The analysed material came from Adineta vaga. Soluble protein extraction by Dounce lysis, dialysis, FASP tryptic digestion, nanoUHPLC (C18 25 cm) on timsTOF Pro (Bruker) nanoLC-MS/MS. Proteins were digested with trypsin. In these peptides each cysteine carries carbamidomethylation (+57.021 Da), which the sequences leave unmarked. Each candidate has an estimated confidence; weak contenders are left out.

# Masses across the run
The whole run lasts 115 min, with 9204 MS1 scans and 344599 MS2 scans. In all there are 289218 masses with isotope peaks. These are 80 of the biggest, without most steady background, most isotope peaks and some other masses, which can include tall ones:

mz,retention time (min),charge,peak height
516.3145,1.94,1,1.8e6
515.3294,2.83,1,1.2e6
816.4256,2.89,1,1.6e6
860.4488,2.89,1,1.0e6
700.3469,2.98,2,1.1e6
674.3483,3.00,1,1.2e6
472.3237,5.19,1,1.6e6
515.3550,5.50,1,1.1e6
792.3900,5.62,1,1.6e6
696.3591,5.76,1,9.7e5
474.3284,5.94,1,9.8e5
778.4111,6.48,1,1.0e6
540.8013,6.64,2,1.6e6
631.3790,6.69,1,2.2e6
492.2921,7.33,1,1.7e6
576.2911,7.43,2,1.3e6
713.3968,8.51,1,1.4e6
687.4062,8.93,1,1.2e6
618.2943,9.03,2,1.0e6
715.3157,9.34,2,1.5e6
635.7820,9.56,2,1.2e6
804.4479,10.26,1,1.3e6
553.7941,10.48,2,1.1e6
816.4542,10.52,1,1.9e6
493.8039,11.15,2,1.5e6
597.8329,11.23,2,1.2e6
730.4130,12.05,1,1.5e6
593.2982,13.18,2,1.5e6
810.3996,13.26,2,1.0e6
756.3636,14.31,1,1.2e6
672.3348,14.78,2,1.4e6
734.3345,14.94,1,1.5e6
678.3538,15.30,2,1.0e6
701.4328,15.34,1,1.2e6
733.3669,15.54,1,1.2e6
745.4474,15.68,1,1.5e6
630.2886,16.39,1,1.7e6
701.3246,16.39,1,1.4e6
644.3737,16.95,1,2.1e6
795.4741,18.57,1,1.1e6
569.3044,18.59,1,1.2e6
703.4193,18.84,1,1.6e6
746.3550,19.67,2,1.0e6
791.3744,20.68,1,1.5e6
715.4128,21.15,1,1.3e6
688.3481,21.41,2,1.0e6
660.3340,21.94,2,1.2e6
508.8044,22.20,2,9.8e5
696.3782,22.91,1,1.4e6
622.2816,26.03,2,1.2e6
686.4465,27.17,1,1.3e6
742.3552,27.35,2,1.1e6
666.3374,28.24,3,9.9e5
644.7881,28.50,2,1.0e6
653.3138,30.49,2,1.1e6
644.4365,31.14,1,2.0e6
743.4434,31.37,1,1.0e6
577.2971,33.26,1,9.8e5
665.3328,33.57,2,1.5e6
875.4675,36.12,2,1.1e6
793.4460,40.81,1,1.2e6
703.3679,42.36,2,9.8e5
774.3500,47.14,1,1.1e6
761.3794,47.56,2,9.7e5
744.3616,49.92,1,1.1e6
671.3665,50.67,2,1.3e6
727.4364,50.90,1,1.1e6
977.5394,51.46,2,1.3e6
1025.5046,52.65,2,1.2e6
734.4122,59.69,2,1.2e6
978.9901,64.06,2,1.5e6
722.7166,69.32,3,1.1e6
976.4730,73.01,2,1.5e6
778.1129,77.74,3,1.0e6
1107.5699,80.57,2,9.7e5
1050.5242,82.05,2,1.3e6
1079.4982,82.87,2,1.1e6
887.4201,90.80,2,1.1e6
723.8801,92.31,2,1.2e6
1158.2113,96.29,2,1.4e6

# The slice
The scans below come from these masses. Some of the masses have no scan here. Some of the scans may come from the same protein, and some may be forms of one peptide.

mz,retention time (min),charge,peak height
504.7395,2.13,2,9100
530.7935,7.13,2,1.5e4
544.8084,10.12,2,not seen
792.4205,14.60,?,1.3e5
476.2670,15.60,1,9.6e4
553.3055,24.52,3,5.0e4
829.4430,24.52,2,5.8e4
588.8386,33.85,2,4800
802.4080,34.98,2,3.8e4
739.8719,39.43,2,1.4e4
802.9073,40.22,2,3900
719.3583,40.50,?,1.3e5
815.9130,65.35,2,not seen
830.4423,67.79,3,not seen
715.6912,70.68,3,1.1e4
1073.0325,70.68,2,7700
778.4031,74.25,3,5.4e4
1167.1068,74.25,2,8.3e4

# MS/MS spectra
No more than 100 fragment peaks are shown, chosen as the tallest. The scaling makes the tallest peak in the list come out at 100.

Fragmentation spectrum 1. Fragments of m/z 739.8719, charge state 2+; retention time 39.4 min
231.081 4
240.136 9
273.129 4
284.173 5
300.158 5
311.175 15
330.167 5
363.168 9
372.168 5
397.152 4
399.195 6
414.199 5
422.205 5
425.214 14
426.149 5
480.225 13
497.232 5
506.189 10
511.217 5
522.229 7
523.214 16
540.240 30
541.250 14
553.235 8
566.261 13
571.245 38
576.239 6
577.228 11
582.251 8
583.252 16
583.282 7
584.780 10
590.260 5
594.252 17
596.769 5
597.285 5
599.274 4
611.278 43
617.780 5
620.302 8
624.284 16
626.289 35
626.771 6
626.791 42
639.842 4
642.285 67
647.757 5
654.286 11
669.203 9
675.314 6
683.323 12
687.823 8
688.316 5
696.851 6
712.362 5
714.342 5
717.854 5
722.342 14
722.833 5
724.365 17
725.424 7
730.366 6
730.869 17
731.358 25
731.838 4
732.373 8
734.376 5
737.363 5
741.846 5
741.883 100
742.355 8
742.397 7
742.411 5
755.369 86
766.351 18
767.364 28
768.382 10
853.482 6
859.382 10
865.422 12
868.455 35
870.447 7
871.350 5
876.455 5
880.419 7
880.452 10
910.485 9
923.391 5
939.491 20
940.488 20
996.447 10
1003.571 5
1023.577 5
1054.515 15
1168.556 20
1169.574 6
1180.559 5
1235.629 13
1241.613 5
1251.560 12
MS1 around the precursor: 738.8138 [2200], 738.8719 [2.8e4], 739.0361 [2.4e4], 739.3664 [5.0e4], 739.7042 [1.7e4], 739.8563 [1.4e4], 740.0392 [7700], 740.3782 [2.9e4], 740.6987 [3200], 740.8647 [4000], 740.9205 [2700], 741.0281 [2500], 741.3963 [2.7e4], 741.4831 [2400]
Putative peptide: LNANDAILAS[Dehydrated]DDHK, 20%; else LNANDAILASD[Dehydrated]DHK, 15%; else anything else, 65%
Fragment ions (top candidate): y2+ at 284.173, y3+ at 399.195, b5-NH3+ at 511.217, b6-NH3+ at 582.251, y5+ at 583.252, b6+ at 599.274, y12-NH3++ at 617.780, y6+ at 654.286, y13++ at 683.323, b7+ at 712.362, prec-H2O++ at 730.869, prec-NH3++ at 731.358, y7+ at 767.364, y8+ at 880.452, y11+ at 1180.559

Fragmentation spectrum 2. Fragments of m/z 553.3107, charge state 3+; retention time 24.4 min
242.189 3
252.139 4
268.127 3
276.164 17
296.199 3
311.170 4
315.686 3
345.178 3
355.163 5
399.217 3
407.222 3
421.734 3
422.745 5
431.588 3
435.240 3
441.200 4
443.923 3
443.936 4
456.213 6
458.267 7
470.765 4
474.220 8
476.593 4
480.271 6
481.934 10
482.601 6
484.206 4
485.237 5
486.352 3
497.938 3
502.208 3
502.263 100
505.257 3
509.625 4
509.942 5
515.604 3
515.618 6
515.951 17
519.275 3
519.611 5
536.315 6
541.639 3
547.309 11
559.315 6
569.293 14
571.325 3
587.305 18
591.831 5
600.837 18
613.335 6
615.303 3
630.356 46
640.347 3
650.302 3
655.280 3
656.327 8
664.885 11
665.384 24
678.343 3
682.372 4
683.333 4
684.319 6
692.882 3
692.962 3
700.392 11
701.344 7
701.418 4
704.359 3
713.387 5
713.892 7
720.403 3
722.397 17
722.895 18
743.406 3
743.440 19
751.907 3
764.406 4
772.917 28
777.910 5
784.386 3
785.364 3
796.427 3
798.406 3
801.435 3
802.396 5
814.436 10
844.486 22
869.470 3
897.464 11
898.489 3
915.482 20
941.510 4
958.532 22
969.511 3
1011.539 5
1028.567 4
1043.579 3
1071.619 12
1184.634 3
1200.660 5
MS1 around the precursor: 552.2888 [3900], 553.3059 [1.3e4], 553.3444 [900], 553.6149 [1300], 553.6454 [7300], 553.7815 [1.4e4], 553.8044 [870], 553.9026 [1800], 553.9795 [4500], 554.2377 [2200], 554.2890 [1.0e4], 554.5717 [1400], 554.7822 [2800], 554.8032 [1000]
Putative peptide: LTDKEINTLKPETR, 99%
Fragment ions: int. LK at 242.189, y2+ at 276.164, y5++ at 315.686, int. TDK at 345.178, y7++ at 422.745, b4+ at 458.267, y8-H2O++ at 470.765, int. TDKE at 474.220, y12+++ at 481.934, y4-NH3+ at 485.237, y4+ at 502.263, y13+++ at 515.618, y9++ at 536.315, prec-H2O+++ at 547.309, b5-H2O+ at 569.293, b5+ at 587.305, y10-H2O++ at 591.831, y10++ at 600.837, y5-NH3+ at 613.335, y5+ at 630.356, y11++ at 664.885, b6-H2O+ at 682.372, b6+ at 700.392, y12-H2O++ at 713.387, y12-NH3++ at 713.892, y12++ at 722.397, y12++ M+1 at 722.895, y6+ at 743.440, y13-NH3++ at 764.406, y13++ at 772.917, b7-H2O+ at 796.427, b7+ at 814.436, y7+ at 844.486, b8-H2O+ at 897.464, b8+ at 915.482, y8-NH3+ at 941.510, y8+ at 958.532, b9-NH3+ at 1011.539, b9+ at 1028.567, y9+ at 1071.619, y10+ at 1200.660

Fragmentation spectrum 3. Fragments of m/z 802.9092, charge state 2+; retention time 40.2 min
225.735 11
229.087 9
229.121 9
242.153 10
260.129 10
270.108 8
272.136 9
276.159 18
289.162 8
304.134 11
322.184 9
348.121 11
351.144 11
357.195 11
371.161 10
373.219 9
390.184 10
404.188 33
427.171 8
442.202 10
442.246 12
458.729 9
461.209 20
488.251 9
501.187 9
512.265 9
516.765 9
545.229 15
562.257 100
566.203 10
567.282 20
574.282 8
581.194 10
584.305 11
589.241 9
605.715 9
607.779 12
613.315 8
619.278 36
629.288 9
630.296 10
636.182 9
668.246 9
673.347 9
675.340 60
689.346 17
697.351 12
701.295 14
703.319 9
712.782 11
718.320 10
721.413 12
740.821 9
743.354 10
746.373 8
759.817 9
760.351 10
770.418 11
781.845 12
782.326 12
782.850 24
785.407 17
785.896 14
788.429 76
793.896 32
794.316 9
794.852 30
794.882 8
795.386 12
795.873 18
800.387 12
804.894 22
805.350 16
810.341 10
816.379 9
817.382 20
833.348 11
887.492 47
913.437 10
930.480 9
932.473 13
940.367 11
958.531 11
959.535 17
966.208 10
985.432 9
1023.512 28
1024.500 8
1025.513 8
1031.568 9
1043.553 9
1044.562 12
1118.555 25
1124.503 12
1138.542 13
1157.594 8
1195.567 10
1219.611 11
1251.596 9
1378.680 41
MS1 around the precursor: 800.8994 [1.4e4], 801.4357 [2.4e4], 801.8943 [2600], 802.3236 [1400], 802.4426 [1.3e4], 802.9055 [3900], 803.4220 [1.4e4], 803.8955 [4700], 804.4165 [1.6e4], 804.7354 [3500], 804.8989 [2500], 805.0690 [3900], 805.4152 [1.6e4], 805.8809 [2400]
Putative peptide: VQTGTCAVLITGN[Deamidated]NR, 95%; else VQTGTCAVLITGNN[Deamidated]R, 5%
Fragment ions (top candidate): y2-NH3+ at 272.136, y2+ at 289.162, y3+ at 404.188, y4+ at 461.209, y5-NH3+ at 545.229, y5+ at 562.257, y6+ at 675.340, y13++ at 689.346, b7-NH3+ at 701.295, b7+ at 718.320, y7-H2O+ at 770.418, y7+ at 788.429, prec-H2O++ at 793.896, b8+ at 817.382, y8+ at 887.492, b9-NH3+ at 913.437, b9+ at 930.480, y9+ at 958.531, b10+ at 1043.553, y10+ at 1118.555, y11+ at 1219.611

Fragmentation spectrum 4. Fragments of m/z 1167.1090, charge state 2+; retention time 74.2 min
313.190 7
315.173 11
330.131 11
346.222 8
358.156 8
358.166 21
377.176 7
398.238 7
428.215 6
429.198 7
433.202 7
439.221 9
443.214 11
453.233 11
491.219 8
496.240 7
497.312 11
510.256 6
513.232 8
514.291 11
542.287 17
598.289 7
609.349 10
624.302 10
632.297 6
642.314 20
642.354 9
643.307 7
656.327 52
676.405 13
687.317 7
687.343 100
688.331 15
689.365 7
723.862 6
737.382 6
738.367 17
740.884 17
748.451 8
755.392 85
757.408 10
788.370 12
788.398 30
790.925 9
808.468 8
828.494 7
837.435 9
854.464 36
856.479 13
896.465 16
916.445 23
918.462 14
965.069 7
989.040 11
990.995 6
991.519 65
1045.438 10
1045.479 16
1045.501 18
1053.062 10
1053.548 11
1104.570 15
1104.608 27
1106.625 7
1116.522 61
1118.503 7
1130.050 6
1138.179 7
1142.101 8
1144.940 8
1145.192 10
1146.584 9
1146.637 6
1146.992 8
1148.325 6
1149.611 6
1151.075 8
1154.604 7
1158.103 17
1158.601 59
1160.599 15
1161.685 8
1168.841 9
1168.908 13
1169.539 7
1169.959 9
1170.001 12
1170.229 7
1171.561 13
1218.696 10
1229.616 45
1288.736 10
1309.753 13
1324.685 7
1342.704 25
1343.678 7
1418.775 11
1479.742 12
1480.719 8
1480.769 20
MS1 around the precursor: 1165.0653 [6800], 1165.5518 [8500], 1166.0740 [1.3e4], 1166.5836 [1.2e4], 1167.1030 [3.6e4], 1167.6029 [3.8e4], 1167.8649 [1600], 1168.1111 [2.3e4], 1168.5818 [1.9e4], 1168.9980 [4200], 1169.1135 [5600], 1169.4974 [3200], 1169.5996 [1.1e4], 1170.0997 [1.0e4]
Putative peptide: VEEAINVVHLLAEKTPVNSDR, 90%
Fragment ions: int. NVV at 313.190, int. EEA at 330.131, b3+ at 358.166, y3+ at 377.176, int. AINV at 398.238, int. EAIN at 428.215, b4+ at 429.198, int. EEAI at 443.214, y4+ at 491.219, int. PVNSD at 513.232, a5+ at 514.291, b5+ at 542.287, b11++ at 609.349, b6+ at 656.327, y6+ at 687.343, b7-H2O+ at 737.382, b7-NH3+ at 738.367, b7+ at 755.392, y7+ at 788.398, b8-NH3+ at 837.435, b8+ at 854.464, b9+ at 991.519, y19++ at 1053.062, b10+ at 1104.608, prec-H2O++ at 1158.103, prec-NH3++ at 1158.601, b12+ at 1288.736

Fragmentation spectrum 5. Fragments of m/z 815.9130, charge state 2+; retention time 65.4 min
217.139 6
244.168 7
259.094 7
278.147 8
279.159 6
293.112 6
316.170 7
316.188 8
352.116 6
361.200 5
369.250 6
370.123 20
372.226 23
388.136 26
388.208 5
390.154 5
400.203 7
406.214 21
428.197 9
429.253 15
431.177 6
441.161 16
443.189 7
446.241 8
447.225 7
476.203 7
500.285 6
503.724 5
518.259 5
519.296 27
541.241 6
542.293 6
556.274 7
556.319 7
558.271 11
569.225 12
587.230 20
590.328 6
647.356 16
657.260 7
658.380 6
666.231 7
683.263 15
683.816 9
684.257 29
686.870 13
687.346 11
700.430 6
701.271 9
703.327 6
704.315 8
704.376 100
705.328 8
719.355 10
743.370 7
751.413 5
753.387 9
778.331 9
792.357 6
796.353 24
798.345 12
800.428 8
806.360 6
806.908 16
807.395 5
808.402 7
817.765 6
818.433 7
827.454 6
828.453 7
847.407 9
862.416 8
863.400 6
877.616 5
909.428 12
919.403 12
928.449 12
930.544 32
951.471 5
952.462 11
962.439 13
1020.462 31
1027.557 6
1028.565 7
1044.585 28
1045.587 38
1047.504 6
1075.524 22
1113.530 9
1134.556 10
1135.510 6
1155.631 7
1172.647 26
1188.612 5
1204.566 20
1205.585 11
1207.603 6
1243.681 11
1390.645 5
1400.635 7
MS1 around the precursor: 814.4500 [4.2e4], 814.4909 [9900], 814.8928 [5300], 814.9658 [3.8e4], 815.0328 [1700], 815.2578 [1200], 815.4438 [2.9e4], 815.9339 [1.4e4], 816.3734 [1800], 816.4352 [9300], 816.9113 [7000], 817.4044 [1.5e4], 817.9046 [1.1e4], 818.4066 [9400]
Putative peptide: EEEAQNLLGQLQMK, 99%
Fragment ions: b2+ at 259.094, b3-H2O+ at 370.123, b3+ at 388.136, y3+ at 406.214, b4-H2O+ at 441.161, int. EAQN at 443.189, y4+ at 519.296, b5-H2O+ at 569.225, b5+ at 587.230, y5+ at 647.356, b6-H2O+ at 683.263, y12++ at 686.870, y6-NH3+ at 687.346, b6+ at 701.271, y6+ at 704.376, b7-H2O+ at 796.353, y7-NH3+ at 800.428, prec-H2O++ at 806.908, prec-NH3++ at 807.395, b8-H2O+ at 909.428, y8+ at 930.544, y9-NH3+ at 1027.557, y9-NH3+ M+1 at 1028.565, y9+ at 1044.585, y10-NH3+ at 1155.631, y10+ at 1172.647, b11-H2O+ at 1207.603, y11+ at 1243.681

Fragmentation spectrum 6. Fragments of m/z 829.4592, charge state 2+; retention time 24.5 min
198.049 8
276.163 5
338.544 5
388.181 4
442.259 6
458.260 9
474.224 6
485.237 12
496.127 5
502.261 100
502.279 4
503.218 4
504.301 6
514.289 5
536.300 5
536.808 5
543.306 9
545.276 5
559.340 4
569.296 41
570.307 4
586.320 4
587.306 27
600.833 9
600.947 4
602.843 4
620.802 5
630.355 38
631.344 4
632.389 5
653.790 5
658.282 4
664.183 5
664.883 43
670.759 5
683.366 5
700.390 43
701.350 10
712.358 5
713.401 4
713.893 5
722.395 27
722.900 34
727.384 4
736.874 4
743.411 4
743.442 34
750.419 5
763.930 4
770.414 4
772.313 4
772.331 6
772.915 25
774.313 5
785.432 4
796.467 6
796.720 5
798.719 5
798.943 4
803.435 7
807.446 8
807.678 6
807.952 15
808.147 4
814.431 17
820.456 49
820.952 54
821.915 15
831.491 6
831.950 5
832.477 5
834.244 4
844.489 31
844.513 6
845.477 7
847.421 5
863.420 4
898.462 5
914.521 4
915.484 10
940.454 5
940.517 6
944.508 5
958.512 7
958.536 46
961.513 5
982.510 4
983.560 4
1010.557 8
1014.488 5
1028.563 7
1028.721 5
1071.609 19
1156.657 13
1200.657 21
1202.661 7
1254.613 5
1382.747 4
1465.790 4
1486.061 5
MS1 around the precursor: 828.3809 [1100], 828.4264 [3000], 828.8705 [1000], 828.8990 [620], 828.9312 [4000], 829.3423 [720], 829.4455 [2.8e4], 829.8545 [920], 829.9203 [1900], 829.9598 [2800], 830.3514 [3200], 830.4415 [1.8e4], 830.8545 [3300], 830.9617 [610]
The same neutral mass as scan 2, in a different charge state and at about the same time. Recurring here: scan 2's y7+, y8+, y9+, y10+, y10++, y11++, y12++ and y13++.
Putative peptide: LTDKEINTLKPETR, 99%
Fragment ions: y2+ at 276.163, y3-NH3+ at 388.181, b4+ at 458.260, y4-NH3+ at 485.237, y4+ at 502.261, b5-H2O+ at 569.296, b5+ at 587.306, y10++ at 600.833, y5+ at 630.355, y11++ at 664.883, b6-NH3+ at 683.366, b6+ at 700.390, y12-H2O++ at 713.401, y12-NH3++ at 713.893, y12++ at 722.395, y12++ M+1 at 722.900, y6+ at 743.442, y13++ at 772.915, b7+ at 814.431, prec-H2O++ at 820.456, prec-NH3++ at 820.952, y7+ at 844.489, b8-NH3+ at 898.462, b8+ at 915.484, y8-H2O+ at 940.517, y8+ at 958.536, b9-H2O+ at 1010.557, b9+ at 1028.563, y9+ at 1071.609, b10+ at 1156.657, y10+ at 1200.657, b12+ at 1382.747, b13-H2O+ at 1465.790

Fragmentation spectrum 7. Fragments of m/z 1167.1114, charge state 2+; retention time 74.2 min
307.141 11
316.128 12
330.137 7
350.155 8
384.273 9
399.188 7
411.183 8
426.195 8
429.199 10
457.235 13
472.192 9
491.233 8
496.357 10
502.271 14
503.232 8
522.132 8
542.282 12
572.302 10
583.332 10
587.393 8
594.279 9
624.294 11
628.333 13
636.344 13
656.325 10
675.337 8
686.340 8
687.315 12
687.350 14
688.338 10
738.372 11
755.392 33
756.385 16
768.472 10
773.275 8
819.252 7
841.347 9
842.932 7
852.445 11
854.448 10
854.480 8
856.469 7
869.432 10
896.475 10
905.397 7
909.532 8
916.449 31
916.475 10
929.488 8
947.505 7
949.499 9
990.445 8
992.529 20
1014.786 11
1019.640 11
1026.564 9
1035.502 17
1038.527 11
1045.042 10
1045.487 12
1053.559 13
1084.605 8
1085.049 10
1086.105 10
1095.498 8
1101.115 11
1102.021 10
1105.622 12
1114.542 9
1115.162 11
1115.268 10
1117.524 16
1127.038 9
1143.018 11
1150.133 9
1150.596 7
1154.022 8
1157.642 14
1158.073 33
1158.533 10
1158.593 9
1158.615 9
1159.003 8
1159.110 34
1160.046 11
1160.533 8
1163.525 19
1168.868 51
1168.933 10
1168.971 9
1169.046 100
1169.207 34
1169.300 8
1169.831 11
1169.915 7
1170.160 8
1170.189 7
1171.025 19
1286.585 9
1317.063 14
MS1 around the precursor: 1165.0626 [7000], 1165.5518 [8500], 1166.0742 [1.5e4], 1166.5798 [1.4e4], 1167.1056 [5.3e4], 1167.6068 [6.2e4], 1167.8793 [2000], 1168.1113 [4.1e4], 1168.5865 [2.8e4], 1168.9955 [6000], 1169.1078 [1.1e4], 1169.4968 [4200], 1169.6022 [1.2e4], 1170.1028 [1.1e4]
The same precursor as scan 4 and at about the same time. Shared peaks include that scan's b4+, b5+, b6+, b7+, b8+ and y6+.
Putative peptide: VEEAINVVHLLAEKTPVNSDR, 90%
Fragment ions: b4-H2O+ at 411.183, b4+ at 429.199, b5+ at 542.282, a6+ at 628.333, b12-NH3++ at 636.344, b6+ at 656.325, y6+ at 687.350, b7-NH3+ at 738.372, b7+ at 755.392, b8+ at 854.448, y16++ at 896.475, y8+ at 916.475, prec-NH3++ at 1158.615

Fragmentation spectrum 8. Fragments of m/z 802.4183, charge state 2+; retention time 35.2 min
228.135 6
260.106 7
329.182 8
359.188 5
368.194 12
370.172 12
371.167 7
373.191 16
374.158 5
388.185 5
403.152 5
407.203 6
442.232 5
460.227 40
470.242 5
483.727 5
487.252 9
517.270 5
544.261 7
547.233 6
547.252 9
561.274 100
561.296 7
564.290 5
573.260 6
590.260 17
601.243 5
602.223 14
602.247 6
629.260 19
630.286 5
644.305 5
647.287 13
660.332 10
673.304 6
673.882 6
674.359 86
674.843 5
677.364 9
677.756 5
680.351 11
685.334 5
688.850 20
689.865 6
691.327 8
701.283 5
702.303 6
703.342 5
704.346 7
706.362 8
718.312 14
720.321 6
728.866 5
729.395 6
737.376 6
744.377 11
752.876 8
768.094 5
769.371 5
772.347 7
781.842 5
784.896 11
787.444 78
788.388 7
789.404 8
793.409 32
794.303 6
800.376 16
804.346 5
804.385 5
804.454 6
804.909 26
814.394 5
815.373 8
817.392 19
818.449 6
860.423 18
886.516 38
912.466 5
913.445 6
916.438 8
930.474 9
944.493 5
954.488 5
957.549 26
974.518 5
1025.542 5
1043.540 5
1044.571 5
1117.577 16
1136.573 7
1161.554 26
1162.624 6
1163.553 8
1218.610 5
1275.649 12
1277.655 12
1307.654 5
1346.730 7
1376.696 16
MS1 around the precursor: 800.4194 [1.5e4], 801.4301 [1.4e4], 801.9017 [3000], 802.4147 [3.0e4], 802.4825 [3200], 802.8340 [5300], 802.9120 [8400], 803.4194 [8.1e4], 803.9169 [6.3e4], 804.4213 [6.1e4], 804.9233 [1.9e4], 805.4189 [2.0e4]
Compared with scan 3, this peptide measures about 0.98 Da lighter. Recurring here: that scan's b7+, b8+ and b9+. Moved by the same mass: that scan's y4+ to 460.227, y5+ to 561.274, y6+ to 674.359, y7+ to 787.444, y8+ to 886.516.
Putative peptide: VQTGTCAVLITGNNR, 99%
Fragment ions: b2+ at 228.135, b3+ at 329.182, b4-H2O+ at 368.194, int. QTGT at 388.185, y4+ at 460.227, b5+ at 487.252, y5+ at 561.274, b6+ at 647.287, y6+ at 674.359, y13++ at 688.850, b7+ at 718.312, y14-NH3++ at 744.377, y14++ at 752.876, y7+ at 787.444, prec-H2O++ at 793.409, b8+ at 817.392, y8+ at 886.516, b9-H2O+ at 912.466, b9-NH3+ at 913.445, b9+ at 930.474, y9+ at 957.549, b10-H2O+ at 1025.542, y10+ at 1117.577, y12+ at 1275.649, y13+ at 1376.696

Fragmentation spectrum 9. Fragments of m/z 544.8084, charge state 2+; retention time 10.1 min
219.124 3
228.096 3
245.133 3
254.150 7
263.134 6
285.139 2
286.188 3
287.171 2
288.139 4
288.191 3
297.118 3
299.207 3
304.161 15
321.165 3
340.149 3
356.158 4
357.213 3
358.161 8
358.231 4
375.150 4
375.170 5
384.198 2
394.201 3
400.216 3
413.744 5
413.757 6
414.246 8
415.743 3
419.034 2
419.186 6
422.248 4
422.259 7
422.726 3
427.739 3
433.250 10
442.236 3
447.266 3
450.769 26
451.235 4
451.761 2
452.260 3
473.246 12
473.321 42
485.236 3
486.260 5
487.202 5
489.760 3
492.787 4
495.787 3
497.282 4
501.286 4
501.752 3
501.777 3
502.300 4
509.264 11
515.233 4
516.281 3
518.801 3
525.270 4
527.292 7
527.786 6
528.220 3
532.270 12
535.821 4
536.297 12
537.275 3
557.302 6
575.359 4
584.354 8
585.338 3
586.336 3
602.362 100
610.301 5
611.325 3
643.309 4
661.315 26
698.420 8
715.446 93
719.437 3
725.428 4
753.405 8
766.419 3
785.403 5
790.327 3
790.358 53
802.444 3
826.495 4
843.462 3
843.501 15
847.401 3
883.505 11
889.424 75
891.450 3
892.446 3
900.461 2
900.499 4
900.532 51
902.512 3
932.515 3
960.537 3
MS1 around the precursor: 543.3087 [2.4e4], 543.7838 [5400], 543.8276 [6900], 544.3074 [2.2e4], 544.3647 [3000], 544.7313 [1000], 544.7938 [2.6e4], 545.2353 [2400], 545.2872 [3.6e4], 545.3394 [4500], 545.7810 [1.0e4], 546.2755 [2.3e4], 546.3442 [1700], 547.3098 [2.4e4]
Putative peptide: STGQIEGLKR, 95%
Fragment ions: b3-H2O+ at 228.096, y2-NH3+ at 286.188, int. GLK at 299.207, b4-H2O+ at 356.158, y6++ at 358.231, y7-NH3++ at 413.744, y7++ at 422.259, y8++ at 450.769, y4+ at 473.321, y9-NH3++ at 492.787, y9++ at 501.286, prec-NH3++ at 536.297, y5-H2O+ at 584.354, y5-NH3+ at 585.338, y5+ at 602.362, y6-NH3+ at 698.420, y6+ at 715.446, y7-NH3+ at 826.495, y7+ at 843.501, y8-NH3+ at 883.505, y8+ at 900.532

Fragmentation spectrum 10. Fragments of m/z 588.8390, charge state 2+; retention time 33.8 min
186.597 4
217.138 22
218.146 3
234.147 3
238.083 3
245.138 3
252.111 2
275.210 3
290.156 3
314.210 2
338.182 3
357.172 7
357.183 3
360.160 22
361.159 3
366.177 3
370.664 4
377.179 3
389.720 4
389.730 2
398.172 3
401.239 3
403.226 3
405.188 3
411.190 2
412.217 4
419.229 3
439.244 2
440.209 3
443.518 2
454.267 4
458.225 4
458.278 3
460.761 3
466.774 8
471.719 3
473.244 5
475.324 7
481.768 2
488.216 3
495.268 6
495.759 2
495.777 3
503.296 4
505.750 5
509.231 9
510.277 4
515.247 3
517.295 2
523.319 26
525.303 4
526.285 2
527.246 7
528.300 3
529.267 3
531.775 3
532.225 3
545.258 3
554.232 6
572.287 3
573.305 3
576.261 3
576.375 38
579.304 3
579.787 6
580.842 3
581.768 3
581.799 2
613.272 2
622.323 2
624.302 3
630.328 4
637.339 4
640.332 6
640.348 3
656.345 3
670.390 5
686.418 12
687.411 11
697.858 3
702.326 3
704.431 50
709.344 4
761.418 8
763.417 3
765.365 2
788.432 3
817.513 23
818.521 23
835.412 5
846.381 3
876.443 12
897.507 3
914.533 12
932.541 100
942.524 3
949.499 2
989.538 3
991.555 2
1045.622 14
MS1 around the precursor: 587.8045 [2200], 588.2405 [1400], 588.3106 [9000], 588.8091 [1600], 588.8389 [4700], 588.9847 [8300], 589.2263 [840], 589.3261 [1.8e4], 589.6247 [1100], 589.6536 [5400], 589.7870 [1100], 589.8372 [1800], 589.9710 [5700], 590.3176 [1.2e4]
Putative peptide: MIDIQTSLKK, 99%
Fragment ions: a2+ at 217.138, y2+ at 275.210, b3+ at 360.160, int. DIQT at 458.225, y8++ at 466.774, b4+ at 473.244, y4+ at 475.324, y9++ at 523.319, y5+ at 576.375, y6-H2O+ at 686.418, y6-NH3+ at 687.411, y6+ at 704.431, y7+ at 817.513, y7+ M+1 at 818.521, y8-H2O+ at 914.533, y8+ at 932.541, y9+ at 1045.622

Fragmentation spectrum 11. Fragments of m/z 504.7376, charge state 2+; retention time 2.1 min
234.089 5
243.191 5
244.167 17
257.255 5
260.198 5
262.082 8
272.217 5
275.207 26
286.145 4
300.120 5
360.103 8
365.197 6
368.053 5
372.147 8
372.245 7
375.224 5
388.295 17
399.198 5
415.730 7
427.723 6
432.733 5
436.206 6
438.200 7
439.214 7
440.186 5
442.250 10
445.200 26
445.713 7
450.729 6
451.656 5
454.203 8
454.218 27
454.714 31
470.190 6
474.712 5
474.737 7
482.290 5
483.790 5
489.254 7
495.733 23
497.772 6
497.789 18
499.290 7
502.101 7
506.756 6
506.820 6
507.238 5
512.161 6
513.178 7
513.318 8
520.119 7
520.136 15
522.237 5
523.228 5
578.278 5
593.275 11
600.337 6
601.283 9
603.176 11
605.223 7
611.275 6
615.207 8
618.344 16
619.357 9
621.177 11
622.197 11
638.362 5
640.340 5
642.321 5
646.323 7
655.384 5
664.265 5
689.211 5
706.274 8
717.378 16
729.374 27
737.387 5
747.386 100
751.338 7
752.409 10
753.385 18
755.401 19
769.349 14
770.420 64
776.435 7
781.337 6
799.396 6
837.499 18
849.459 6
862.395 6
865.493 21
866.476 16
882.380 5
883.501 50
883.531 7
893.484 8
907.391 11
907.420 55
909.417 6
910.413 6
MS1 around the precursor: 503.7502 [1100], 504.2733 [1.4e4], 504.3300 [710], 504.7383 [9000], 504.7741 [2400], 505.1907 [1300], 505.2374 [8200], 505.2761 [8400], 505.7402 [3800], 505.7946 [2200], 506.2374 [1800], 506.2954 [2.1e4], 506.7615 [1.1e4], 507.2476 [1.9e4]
Putative peptide: TCEDDIKK, 50%; else anything else, 50%
Fragment ions: a2+ at 234.089, b2+ at 262.082, y2+ at 275.207, int. EDD at 360.103, y6-H2O++ at 365.197, y3+ at 388.295, y7-H2O++ at 445.200, y7++ at 454.218, prec-H2O++ at 495.733, int. CEDD at 520.136, y5-H2O+ at 600.337, b5-H2O+ at 603.176, y5+ at 618.344, b5+ at 621.177, y6-H2O+ at 729.374, y6+ at 747.386, y7+ at 907.420

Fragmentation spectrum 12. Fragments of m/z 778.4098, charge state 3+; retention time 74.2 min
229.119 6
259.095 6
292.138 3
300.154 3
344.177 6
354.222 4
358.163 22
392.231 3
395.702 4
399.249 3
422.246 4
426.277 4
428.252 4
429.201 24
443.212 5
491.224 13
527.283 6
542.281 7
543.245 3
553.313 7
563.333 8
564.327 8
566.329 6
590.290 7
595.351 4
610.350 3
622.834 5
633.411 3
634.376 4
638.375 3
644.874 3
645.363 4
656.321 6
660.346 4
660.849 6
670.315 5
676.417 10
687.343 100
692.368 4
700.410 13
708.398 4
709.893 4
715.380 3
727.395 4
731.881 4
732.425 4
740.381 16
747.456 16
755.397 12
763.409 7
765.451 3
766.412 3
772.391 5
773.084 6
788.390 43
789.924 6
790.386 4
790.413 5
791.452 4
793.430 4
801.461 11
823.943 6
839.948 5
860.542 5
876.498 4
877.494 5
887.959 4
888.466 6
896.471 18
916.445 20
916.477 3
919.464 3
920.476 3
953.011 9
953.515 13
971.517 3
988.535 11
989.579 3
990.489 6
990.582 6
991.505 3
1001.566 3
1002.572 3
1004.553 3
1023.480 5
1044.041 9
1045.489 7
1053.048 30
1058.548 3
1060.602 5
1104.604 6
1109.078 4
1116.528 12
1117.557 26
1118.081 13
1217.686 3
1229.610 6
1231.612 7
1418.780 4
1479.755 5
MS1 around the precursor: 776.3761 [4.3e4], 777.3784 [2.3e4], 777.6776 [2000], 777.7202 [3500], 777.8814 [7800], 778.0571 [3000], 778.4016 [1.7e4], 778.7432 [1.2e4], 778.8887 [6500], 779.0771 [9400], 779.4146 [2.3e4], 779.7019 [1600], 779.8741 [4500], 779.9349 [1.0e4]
Same neutral mass as scan 7, at another charge and at about the same time. Recurring here: scan 7's b4+, b5+, b6+, b7+, y6+ and y8+.
Putative peptide: VEEAINVVHLLAEKTPVNSDR, 90%
Fragment ions: b2+ at 229.119, y6++ at 344.177, b3+ at 358.163, b4+ at 429.201, int. EEAI at 443.212, y4+ at 491.224, b5+ at 542.281, y5+ at 590.290, b12++ at 644.874, b6+ at 656.321, y6-NH3+ at 670.315, y6+ at 687.343, a7+ at 727.395, y13-NH3++ at 731.881, b7+ at 755.397, y7+ at 788.390, y14++ at 789.924, b15++ at 823.943, y16-NH3++ at 887.959, y16-NH3++ M+1 at 888.466, y8+ at 916.477, y18++ at 988.535, b9+ at 991.505, b10+ at 1104.604, y20-NH3++ at 1109.078, b11+ at 1217.686

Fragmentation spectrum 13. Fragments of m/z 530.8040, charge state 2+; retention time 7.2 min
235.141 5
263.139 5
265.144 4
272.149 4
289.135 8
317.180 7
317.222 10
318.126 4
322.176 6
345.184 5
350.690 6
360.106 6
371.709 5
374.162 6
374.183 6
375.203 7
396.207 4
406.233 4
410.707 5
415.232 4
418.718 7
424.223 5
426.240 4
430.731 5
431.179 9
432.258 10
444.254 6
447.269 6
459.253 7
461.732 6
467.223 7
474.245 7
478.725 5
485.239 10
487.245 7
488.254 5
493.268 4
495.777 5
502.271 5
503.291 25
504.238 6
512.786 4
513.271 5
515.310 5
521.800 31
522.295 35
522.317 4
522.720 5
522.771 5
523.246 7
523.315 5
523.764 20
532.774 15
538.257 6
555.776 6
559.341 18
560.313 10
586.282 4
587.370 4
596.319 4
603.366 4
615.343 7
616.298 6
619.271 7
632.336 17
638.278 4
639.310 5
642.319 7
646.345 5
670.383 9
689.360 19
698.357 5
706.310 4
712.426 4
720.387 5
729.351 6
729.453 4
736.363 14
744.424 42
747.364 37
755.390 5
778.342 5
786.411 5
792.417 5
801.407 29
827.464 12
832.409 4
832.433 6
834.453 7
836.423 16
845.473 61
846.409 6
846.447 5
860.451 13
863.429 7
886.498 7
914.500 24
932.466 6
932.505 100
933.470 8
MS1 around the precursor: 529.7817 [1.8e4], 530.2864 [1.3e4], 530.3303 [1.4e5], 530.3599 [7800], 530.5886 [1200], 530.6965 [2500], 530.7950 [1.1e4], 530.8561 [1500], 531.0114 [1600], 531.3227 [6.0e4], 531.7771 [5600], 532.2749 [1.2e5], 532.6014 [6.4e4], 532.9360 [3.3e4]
Putative peptide: KSTGQIEGLK, 99%
Fragment ions: b3+ at 317.180, y3+ at 317.222, b5-NH3+ at 485.239, b5+ at 502.271, prec-H2O++ at 521.800, prec-NH3++ at 522.295, y5+ at 559.341, b6+ at 615.343, y6-NH3+ at 670.383, y7+ at 744.424, b8+ at 801.407, y8-H2O+ at 827.464, y8+ at 845.473, a9+ at 886.498, b9+ at 914.500, y9+ at 932.505
Probable second peptide in the scan: DSLDEAERK [z=2] - b4+ at 431.179, y3+ at 432.258, y4+ at 503.291, y5+ at 632.336, y6+ at 747.364, y7+ at 860.451

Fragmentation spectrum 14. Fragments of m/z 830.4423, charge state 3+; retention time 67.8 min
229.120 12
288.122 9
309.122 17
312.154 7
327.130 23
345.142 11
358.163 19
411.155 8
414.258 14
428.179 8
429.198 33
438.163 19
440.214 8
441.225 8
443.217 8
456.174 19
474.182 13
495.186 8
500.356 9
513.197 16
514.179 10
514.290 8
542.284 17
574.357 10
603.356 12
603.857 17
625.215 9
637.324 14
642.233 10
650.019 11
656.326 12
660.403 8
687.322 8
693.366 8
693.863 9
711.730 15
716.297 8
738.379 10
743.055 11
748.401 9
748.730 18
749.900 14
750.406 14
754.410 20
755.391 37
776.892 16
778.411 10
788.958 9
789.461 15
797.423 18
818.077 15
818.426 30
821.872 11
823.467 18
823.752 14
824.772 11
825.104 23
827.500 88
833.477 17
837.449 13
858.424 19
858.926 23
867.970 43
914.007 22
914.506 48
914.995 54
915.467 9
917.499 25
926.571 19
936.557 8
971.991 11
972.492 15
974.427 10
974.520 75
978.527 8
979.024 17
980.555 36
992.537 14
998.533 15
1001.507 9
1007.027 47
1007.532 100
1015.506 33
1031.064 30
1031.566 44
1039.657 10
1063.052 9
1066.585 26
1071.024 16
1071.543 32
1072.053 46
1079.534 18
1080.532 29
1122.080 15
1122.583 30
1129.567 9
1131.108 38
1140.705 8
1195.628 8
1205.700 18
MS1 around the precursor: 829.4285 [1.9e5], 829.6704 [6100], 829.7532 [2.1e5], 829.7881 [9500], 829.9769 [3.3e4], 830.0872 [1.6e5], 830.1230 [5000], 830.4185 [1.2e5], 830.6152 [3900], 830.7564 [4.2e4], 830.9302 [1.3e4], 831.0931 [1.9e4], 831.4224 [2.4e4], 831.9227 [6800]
Against scan 7, the neutral mass is about 156.10 Da heavier. Shared peaks include that scan's b4+, b5+, b6+ and b7+. Moved by the same mass, divided by the ion's charge: scan 7's y16++ to 974.520 (y17++ here).
Putative peptide: VEEAINVVHLLAEKTPVNSDRR, 90%
Fragment ions: b2+ at 229.120, b3+ at 358.163, b4+ at 429.198, b5+ at 542.284, b6+ at 656.326, y12++ at 693.366, y12++ M+1 at 693.863, b7-NH3+ at 738.379, y13++ at 749.900, y13++ M+1 at 750.406, y20+++ at 754.410, b7+ at 755.391, y21+++ at 797.423, y14++ at 818.426, prec-NH3+++ at 824.772, prec-NH3+++ M+1 at 825.104, b8-NH3+ at 837.449, y15++ at 867.970, y16++ at 917.499, y17++ at 974.520, b18++ at 979.024, y18++ at 1031.064, y18++ M+1 at 1031.566, y19++ at 1066.585, b20-NH3++ at 1071.543, b20-NH3++ M+1 at 1072.053, y20-NH3++ at 1122.583, y20++ at 1131.108, y21++ at 1195.628

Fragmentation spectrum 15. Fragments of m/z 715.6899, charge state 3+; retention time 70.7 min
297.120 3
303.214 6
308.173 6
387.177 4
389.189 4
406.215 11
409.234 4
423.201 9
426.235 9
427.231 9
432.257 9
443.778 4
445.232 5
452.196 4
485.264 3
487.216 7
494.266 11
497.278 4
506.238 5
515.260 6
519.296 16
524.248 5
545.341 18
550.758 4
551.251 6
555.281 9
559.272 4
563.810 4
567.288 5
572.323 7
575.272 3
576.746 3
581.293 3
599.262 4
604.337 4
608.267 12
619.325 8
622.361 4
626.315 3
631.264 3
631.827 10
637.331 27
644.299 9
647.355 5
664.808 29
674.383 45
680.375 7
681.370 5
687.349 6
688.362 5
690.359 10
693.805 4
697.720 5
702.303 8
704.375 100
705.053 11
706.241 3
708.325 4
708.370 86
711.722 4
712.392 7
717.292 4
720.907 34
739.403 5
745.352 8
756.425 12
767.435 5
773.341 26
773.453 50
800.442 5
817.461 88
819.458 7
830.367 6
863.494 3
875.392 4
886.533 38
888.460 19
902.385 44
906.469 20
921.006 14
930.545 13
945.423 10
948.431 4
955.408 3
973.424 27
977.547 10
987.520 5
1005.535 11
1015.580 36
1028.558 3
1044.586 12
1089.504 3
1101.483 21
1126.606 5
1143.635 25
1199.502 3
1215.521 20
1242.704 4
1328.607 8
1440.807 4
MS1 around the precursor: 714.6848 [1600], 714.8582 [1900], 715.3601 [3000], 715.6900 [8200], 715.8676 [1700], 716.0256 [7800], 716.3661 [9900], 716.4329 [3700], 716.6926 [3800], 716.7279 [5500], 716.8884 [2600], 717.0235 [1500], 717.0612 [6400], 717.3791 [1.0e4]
Relative to scan 5, the neutral mass is about 514.24 Da heavier. Recurring here: scan 5's y3+, y4+, y5+, y6+, y8+ and y9+. Shifted by that mass: scan 5's b2+ to 773.341 (b7+ here), b3+ to 902.385 (b8+ here), b5+ to 1101.483 (b10+ here), b6+ to 1215.521 (b11+ here).
Putative peptide: [Acetyl]-SAASREEEAQNLLGQLQMK, 99%
Fragment ions: b7++ at 387.177, y3-NH3+ at 389.189, y3+ at 406.215, y7++ at 409.234, int. AQNL at 427.231, b9++ at 487.216, b5+ at 515.260, y4+ at 519.296, b10++ at 551.251, b11-H2O++ at 599.262, b11++ at 608.267, b6+ at 644.299, y5+ at 647.355, b12++ at 664.808, y6-NH3+ at 687.349, y6+ at 704.375, a7+ at 745.352, b7+ at 773.341, y7-NH3+ at 800.442, y7+ at 817.461, b8+ at 902.385, y8+ at 930.545, a9+ at 945.423, b9-H2O+ at 955.408, b9+ at 973.424, y9+ at 1044.586, b10+ at 1101.483, b11+ at 1215.521, b12+ at 1328.607

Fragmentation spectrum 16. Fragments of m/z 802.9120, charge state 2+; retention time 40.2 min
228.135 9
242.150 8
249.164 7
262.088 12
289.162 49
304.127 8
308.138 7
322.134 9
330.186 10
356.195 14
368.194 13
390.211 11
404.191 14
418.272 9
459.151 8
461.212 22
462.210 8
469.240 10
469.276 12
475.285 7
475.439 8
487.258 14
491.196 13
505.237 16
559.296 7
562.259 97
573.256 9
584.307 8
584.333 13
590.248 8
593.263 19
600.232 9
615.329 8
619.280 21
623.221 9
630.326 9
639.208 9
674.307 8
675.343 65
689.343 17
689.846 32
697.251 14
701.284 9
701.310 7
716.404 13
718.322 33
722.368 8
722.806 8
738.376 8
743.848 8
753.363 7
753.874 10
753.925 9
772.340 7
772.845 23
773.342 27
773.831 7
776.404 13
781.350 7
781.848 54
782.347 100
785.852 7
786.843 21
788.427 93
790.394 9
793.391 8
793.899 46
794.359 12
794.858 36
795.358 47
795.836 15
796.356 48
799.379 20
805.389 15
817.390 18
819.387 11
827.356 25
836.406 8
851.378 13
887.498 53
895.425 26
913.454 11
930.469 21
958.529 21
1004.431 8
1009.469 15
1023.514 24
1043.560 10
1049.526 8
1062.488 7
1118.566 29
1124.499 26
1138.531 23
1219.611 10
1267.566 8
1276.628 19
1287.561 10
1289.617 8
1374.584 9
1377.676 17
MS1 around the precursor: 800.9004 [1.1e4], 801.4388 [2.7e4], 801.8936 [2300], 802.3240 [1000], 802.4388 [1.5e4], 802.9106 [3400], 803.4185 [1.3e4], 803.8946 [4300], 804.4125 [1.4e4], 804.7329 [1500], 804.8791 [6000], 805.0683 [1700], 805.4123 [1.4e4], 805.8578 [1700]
Same precursor as scan 3 and at about the same time. The peaks in common include scan 3's y5+, y6+, y7+, y8+, y9+, y10+, y11+ and y13++.
Putative peptide: VQTGTCAVLITGN[Deamidated]NR, 95%
Fragment ions: b2+ at 228.135, y2+ at 289.162, b4-H2O+ at 368.194, y3+ at 404.191, y4+ at 461.212, b5-H2O+ at 469.240, b5+ at 487.258, y5+ at 562.259, y6+ at 675.343, y13++ at 689.343, b7-NH3+ at 701.284, b7+ at 718.322, y14++ at 753.363, y7+ at 788.427, prec-H2O++ at 793.899, b8-H2O+ at 799.379, b8+ at 817.390, y8+ at 887.498, b9-NH3+ at 913.454, b9+ at 930.469, y9+ at 958.529, b10+ at 1043.560, y10+ at 1118.566, y11+ at 1219.611, y12+ at 1276.628, y13+ at 1377.676

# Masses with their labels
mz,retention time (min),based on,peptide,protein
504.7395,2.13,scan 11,TCEDDIKK (uncertain),"Adenosine kinase (A0A815RB95), if the peptide is right"
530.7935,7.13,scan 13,KSTGQIEGLK,Adenosine kinase (A0A815RB95)
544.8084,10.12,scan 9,STGQIEGLKR,Adenosine kinase (A0A815RB95)
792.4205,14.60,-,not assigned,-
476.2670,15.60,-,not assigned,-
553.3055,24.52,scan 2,LTDKEINTLKPETR,a variant or close relative of Adenosine kinase (A0A815RB95)
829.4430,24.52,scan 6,LTDKEINTLKPETR,a variant or close relative of Adenosine kinase (A0A815RB95)
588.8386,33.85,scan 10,MIDIQTSLKK,Adenosine kinase (A0A815RB95)
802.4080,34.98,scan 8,VQTGTCAVLITGNNR,Adenosine kinase (A0A815RB95)
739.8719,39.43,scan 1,LNANDAILAS[Dehydrated]DDHK (only a guess),"Adenosine kinase (A0A815RB95), if the peptide is right"
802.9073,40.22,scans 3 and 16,VQTGTCAVLITGN[Deamidated]NR,Adenosine kinase (A0A815RB95)
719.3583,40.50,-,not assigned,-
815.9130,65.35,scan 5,EEEAQNLLGQLQMK,Adenosine kinase (A0A815RB95)
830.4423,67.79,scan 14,VEEAINVVHLLAEKTPVNSDRR,Serine/threonine-protein kinase TOR (A0A816EY31)
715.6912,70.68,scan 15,[Acetyl]-SAASREEEAQNLLGQLQMK,a variant or close relative of Adenosine kinase (A0A815RB95)
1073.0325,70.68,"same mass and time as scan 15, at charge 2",[Acetyl]-SAASREEEAQNLLGQLQMK,a variant or close relative of Adenosine kinase (A0A815RB95)
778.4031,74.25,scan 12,VEEAINVVHLLAEKTPVNSDR,Serine/threonine-protein kinase TOR (A0A816EY31)
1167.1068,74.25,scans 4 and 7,VEEAINVVHLLAEKTPVNSDR,Serine/threonine-protein kinase TOR (A0A816EY31)

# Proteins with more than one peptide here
- Scans 2, 3, 5, 6, 8, 9, 10, 13, 15 and 16: 7 peptides of Adenosine kinase (XAT740_LOCUS38186, A0A815RB95, Adineta ricciae) or of its close relatives. Scans 1 and 11 may belong here too.
- Scans 4, 7, 12 and 14: 2 peptides of Serine/threonine-protein kinase TOR (BJG266_LOCUS45265, A0A816EY31, Adineta steineri). These scans cover residues 304-325 of its 986 residues.